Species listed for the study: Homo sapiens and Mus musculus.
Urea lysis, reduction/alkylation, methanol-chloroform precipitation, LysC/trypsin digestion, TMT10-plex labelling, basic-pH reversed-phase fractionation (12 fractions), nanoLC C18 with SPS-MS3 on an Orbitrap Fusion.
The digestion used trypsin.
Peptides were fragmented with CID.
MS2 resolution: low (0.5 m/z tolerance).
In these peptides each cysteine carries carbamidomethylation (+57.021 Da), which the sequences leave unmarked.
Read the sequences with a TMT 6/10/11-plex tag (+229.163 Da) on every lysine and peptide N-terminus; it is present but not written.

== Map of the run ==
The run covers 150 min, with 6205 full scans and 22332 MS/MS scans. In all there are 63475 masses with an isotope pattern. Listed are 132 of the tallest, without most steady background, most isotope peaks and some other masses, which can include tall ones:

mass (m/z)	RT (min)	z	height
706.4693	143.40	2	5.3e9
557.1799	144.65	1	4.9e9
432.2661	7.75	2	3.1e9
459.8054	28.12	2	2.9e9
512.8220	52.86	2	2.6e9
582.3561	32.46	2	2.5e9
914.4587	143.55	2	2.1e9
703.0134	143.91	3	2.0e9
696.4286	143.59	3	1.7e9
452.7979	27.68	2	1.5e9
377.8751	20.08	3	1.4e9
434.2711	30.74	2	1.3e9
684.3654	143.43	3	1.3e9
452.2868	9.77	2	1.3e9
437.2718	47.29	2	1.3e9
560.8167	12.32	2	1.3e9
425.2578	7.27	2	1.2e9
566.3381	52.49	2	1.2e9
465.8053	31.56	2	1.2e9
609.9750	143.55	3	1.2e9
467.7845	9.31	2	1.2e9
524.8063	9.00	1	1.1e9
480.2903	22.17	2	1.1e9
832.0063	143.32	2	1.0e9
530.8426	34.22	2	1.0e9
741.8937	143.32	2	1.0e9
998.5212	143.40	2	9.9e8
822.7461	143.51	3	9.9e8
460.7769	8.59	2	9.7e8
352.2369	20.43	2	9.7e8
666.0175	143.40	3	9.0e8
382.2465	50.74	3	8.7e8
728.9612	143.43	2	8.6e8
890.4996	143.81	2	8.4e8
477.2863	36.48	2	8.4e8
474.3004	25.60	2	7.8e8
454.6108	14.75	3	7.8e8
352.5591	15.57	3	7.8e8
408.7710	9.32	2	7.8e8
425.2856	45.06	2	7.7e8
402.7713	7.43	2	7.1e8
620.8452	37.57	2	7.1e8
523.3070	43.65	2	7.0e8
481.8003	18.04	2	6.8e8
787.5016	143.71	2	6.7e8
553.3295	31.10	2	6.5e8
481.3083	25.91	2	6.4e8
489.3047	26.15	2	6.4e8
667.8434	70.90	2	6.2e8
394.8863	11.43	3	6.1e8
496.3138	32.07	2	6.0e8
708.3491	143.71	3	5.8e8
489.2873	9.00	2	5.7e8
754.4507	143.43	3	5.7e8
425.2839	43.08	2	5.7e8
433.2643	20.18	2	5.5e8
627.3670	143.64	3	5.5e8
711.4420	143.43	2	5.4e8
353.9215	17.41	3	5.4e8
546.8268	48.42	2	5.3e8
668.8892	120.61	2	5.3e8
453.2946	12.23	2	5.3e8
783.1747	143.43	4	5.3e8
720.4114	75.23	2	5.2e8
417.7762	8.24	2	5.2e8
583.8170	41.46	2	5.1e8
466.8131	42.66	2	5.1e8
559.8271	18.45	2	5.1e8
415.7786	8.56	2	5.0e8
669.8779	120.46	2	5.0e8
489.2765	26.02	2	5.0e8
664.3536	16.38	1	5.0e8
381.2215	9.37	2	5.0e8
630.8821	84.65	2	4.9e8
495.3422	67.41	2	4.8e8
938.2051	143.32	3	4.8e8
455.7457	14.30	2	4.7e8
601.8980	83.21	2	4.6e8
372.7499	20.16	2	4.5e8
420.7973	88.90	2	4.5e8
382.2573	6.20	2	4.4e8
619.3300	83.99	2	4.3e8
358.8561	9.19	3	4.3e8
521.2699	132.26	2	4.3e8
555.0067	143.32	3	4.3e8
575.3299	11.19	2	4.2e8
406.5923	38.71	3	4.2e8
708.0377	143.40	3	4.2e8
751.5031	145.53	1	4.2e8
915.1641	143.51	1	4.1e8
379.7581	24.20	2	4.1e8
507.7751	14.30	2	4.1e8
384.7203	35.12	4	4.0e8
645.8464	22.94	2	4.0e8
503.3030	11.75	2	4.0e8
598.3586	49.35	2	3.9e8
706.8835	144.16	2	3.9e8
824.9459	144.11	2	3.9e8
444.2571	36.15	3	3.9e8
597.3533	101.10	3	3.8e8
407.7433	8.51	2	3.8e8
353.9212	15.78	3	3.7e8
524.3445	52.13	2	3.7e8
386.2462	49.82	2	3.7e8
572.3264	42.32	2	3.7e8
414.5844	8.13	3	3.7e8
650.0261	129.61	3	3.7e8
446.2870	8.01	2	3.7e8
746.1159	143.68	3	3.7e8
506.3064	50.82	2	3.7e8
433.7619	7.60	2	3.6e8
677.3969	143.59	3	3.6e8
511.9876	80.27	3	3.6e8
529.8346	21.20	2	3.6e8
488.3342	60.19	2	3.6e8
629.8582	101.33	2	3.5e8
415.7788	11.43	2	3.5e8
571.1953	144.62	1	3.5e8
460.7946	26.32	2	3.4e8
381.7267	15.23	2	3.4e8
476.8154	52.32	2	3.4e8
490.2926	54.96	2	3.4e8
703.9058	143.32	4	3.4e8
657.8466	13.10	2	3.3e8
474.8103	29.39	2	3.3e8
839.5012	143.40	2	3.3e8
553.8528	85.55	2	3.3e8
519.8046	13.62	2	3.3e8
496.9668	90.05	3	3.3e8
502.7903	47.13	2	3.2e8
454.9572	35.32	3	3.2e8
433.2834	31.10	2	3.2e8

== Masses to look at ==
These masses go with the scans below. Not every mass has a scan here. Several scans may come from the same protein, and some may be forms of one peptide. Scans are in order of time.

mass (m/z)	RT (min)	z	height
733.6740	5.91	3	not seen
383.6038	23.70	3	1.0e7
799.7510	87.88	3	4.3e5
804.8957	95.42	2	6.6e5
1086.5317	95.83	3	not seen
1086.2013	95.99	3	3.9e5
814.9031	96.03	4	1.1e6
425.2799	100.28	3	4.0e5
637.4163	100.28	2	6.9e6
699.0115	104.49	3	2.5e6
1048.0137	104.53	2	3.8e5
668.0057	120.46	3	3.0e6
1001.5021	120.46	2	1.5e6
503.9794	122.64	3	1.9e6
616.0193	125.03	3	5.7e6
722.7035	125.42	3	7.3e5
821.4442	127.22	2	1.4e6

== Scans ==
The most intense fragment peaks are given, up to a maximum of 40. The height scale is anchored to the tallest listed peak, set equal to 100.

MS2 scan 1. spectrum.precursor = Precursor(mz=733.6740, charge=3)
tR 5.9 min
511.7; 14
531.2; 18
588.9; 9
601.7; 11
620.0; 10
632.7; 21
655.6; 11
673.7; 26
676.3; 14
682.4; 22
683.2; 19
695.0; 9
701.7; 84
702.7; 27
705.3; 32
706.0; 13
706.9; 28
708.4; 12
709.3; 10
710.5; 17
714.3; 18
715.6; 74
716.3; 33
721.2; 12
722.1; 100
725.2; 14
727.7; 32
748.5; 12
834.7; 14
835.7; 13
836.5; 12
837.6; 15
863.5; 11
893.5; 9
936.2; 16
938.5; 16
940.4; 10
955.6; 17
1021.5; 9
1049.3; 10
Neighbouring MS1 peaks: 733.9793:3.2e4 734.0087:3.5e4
Annotation: no assignments
Call: unidentified

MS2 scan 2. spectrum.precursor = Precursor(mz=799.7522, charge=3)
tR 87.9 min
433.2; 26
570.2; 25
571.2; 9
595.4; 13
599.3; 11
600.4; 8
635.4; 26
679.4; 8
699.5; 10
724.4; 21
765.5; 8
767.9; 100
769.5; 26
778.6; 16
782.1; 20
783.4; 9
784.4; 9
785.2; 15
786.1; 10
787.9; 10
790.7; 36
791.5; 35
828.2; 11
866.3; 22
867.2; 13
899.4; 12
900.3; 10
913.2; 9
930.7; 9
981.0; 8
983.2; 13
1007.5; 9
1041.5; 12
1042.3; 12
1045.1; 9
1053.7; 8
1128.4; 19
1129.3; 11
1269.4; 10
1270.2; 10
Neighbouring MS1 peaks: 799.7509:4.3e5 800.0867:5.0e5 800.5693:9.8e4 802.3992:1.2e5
Annotation:
- y2, 433.2
- y3, 570.2
- y4, 699.5
- y5, 828.2
- y6, 899.4
- y9, 1269.4
- y9^2, 635.4
- b3, 599.3
- b5, 913.2
- b6, 1041.5
- b7, 1128.4
- b14^2, 983.2
- b4 or b11^2, 785.2
- b7+i, 1129.3
- y9+i, 1270.2
Call: IQQWQQSPCIAEEHGK, 99%
Protein: CXXC-type zinc finger protein 1 (Cxxc1, Q9CWW7)

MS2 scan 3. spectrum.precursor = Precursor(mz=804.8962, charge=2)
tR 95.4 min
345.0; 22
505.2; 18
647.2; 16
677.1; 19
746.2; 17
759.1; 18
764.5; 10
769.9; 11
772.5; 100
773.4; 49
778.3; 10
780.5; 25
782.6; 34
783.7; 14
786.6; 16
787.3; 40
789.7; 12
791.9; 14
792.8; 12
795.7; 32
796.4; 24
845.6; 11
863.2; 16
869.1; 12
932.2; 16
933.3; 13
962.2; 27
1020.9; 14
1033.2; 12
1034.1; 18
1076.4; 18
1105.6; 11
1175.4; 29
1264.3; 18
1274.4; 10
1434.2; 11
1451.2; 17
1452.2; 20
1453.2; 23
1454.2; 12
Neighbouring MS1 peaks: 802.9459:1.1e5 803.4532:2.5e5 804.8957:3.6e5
Annotation:
- y5, 647.2
- y6, 746.2
- y7, 932.2
- y8, 1033.2
- y10, 1264.3
- b1, 345.0
- b2, 505.2
- b4, 677.1
- b5, 863.2
- b6, 962.2
- b7, 1076.4
- b8, 1175.4
- b9, 1274.4
- prec-H2O^2, 795.7
Call: DCATWVNVVCR, 99%
Protein: Protein furry homolog (Fry, E9Q8I9)

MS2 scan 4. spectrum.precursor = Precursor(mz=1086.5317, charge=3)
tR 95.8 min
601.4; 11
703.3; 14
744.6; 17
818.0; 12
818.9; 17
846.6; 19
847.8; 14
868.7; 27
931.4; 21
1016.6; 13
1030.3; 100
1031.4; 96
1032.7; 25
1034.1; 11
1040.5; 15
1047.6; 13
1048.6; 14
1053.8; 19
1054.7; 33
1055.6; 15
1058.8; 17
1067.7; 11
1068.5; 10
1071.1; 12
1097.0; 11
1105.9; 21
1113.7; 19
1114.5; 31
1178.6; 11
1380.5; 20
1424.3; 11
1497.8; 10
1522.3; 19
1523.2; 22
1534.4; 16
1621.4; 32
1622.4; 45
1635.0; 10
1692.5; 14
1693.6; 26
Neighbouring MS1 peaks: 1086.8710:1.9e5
Annotation:
- y7, 1030.3
- b5, 601.4
- b16, 1621.4
- b17, 1692.5
- b17^2, 846.6
- b21^2, 1040.5
- b22^2, 1114.5
- b14-H2O^2 or y4-H2O, 703.3
- y5 or y13^2, 818.0
Call: ASAAASGTTSSSNTVVAGQDSFPDPEESK at M+1, 40%; ASAAASGTTSSSN[+0.9840]TVVAGQDSFPDPEESK, 10%
Protein: Protein furry homolog (Fry, E9Q8I9), if the peptide is right

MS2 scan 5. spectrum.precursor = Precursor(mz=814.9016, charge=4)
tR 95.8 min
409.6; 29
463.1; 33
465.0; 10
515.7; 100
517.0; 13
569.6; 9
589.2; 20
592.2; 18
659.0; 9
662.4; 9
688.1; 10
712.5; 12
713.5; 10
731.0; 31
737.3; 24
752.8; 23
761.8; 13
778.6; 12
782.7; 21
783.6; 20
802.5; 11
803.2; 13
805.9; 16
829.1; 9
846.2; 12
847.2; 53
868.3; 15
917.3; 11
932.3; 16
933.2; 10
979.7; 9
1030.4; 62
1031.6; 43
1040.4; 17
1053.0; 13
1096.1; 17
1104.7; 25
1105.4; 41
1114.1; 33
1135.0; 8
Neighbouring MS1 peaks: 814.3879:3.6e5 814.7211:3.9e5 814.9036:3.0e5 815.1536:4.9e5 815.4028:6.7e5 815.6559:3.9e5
Annotation:
- y2, 463.1
- y3, 592.2
- y5^2, 409.6
- y7, 1030.4
- y7^2, 515.7
- y8^2, 589.2
- y14^2, 868.3
- y15^2, 917.3
- b6, 688.1
- b14^2, 712.5
- b15^2, 761.8
- b17^2, 847.2
- b21^2, 1040.4
- b22^2, 1114.1
- b15-H2O^2, 752.8
- b16-H2O^2, 802.5
- y7+i, 1031.6
Call: ASAAASGTTSSSNTVVAGQDSFPDPEESK, 90%
Protein: Protein furry homolog (Fry, E9Q8I9)

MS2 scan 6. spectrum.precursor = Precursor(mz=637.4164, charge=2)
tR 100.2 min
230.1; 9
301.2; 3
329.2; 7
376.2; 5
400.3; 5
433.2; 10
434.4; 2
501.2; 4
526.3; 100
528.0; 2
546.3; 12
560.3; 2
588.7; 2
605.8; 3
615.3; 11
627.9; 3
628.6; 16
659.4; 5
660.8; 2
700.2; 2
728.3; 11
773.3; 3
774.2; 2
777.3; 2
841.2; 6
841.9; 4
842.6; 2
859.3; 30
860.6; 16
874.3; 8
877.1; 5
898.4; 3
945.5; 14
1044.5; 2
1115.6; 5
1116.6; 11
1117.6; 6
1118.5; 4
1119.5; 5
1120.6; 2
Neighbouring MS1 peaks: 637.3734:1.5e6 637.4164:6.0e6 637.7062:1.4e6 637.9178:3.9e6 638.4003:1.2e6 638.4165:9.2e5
Annotation:
- y1, 376.2
- y2, 433.2
- y3, 546.3
- y4, 659.4
- y5, 773.3
- y6, 874.3
- y7, 945.5
- b1, 329.2
- b2, 400.3
- b3, 501.2
- b4, 615.3
- b5, 728.3
- b7, 898.4
- a1, 301.2
- prec-H2O^2, 628.6
- y2+i, 434.4
Call: VATNILGK, 99%
Protein: Neurofascin (Nfasc, Q810U3)

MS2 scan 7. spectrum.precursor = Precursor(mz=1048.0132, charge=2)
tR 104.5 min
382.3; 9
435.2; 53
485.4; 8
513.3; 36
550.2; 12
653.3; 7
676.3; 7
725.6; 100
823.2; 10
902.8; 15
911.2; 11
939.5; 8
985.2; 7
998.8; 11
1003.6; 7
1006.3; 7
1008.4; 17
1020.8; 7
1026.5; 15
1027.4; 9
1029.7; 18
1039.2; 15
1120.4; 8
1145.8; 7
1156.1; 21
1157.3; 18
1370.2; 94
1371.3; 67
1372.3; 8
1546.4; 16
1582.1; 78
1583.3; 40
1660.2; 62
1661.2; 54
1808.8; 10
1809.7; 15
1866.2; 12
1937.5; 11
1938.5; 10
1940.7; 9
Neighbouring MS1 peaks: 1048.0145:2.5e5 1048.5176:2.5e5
Annotation:
- y3, 435.2
- y4, 550.2
- y7, 823.2
- y12, 1370.2
- y16, 1808.8
- b3, 513.3
- b5, 725.6
- b7, 939.5
- y9-NH3, 1026.5
- a3, 485.4
- prec-H2O^2, 1039.2
- y9-NH3+i, 1027.4
- y12+i, 1371.3
Call: GPEPDTIIGYSGEDYPR, 90%
Protein: a variant or close relative of Neurofascin (Nfasc, Q810U3)

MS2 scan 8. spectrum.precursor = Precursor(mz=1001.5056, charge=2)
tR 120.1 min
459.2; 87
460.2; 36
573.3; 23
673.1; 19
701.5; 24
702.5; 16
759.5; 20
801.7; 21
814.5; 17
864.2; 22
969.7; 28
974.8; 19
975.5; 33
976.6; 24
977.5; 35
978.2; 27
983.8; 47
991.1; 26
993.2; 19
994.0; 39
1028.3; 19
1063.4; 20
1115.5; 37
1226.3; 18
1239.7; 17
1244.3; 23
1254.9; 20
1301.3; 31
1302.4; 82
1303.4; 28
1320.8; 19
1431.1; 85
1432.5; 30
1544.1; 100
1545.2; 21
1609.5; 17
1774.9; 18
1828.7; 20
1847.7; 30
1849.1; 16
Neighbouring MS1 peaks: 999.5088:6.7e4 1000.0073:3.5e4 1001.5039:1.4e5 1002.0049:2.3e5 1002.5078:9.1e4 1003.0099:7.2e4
Annotation:
- y6, 759.5
- y8, 975.5
- y10, 1301.3
- b2, 459.2
- b4, 701.5
- b5, 864.2
- b2+i, 460.2
- y8+i, 976.6
Call: NDIEYYSETQELLR, 90%
Protein: Ubiquitin carboxyl-terminal hydrolase CYLD (Cyld, Q80TQ2)

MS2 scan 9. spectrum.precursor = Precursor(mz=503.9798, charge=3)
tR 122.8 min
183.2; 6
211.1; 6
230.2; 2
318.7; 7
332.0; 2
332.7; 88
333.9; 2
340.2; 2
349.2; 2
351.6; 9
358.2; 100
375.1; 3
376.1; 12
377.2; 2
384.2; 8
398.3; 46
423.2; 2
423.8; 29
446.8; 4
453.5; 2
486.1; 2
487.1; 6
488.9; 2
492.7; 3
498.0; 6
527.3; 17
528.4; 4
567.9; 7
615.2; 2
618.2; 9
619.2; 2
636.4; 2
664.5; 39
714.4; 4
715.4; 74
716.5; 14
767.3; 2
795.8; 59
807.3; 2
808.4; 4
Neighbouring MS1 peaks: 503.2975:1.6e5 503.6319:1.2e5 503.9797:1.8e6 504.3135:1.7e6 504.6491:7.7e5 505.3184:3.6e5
Annotation:
- y1, 376.1
- y3, 618.2
- y4, 715.4
- y5^2, 423.8
- b3, 527.3
- b4, 664.5
- b4^2, 332.7
- b5^2, 398.3
- b6^2, 446.8
- b8^2, 567.9
- y2-H2O, 487.1
- y4^2 or y1-H2O, 358.2
- prec-H2O^3, 498.0
- y1+i, 377.2
- b3+i, 528.4
- y3+i, 619.2
- y4+i, 716.5
Call: LLAHMPLEK, 99%
Protein: Protein furry homolog (Fry, E9Q8I9)

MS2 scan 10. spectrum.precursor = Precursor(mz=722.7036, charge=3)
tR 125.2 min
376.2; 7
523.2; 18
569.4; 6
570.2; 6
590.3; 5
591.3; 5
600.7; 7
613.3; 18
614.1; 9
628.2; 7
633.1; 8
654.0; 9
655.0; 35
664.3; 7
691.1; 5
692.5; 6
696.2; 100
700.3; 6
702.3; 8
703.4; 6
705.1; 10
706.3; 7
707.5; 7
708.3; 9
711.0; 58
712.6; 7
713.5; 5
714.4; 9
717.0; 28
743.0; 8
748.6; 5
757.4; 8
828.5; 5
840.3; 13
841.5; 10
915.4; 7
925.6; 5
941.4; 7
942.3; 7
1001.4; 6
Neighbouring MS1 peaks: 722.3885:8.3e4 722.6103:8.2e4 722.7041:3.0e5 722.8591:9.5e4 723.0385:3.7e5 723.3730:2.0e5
Annotation:
- y1, 376.2
- y2, 523.2
- y4, 840.3
- y5, 941.4
- y13^2, 925.6
- b7, 1001.4
- b9^2, 613.3
- b10-H2O^2, 655.0
Call: SPLEEESHSTWMFK, 99%
Protein: RIKEN cDNA 2900026A02 gene (2900026A02Rik, A0A1B0GR85)

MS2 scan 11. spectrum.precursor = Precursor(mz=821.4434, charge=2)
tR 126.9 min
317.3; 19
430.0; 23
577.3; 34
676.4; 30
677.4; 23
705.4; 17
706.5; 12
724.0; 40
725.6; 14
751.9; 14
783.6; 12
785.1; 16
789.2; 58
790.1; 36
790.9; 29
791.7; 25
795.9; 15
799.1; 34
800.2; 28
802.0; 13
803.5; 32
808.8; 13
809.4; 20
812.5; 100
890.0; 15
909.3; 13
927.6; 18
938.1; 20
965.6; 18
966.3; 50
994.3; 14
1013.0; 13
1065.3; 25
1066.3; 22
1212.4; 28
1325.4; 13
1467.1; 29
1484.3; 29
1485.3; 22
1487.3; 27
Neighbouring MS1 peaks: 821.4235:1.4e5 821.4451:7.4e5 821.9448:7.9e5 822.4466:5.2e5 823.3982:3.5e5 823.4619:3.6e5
Annotation:
- y6, 705.4
- y8, 966.3
- y9, 1065.3
- y10, 1212.4
- y11, 1325.4
- b1, 317.3
- b2, 430.0
- b3, 577.3
- b4, 676.4
- prec-H2O^2, 812.5
Call: SLFVNFTTQAER, 99%
Protein: Protein furry homolog (Fry, E9Q8I9)

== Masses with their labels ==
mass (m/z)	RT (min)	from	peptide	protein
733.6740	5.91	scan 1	unknown	-
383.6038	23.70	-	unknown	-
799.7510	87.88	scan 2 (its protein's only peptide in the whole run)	IQQWQQSPCIAEEHGK	Cxxc1 (rests on one peptide)
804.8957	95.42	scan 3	DCATWVNVVCR	Fry
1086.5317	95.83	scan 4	ASAAASGTTSSSNTVVAGQDSFPDPEESK at M+1 (only a guess)	Fry, if the peptide is right
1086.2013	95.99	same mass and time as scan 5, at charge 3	ASAAASGTTSSSNTVVAGQDSFPDPEESK	Fry
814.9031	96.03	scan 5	ASAAASGTTSSSNTVVAGQDSFPDPEESK	Fry
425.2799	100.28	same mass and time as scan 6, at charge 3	VATNILGK	Nfasc
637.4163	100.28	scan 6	VATNILGK	Nfasc
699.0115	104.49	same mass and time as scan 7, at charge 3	GPEPDTIIGYSGEDYPR	a variant or close relative of Nfasc
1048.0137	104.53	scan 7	GPEPDTIIGYSGEDYPR	a variant or close relative of Nfasc
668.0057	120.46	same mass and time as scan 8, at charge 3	NDIEYYSETQELLR	Cyld
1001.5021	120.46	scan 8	NDIEYYSETQELLR	Cyld
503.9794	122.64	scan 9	LLAHMPLEK	Fry
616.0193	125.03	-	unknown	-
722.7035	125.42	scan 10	SPLEEESHSTWMFK	RIKEN cDNA 2900026A02 gene (A0A1B0GR85)
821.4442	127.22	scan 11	SLFVNFTTQAER	Fry

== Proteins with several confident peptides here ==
- Scans 3, 5, 9 and 11: 4 peptides of Protein furry homolog (Fry, E9Q8I9). These scans cover residues 69-80, 1525-1553, 2078-2086 and 2208-2218 of its 3020 residues. Scan 4 may belong here too.
- Scans 6 and 7: 2 peptides of Neurofascin (Nfasc, Q810U3) or of its close relatives.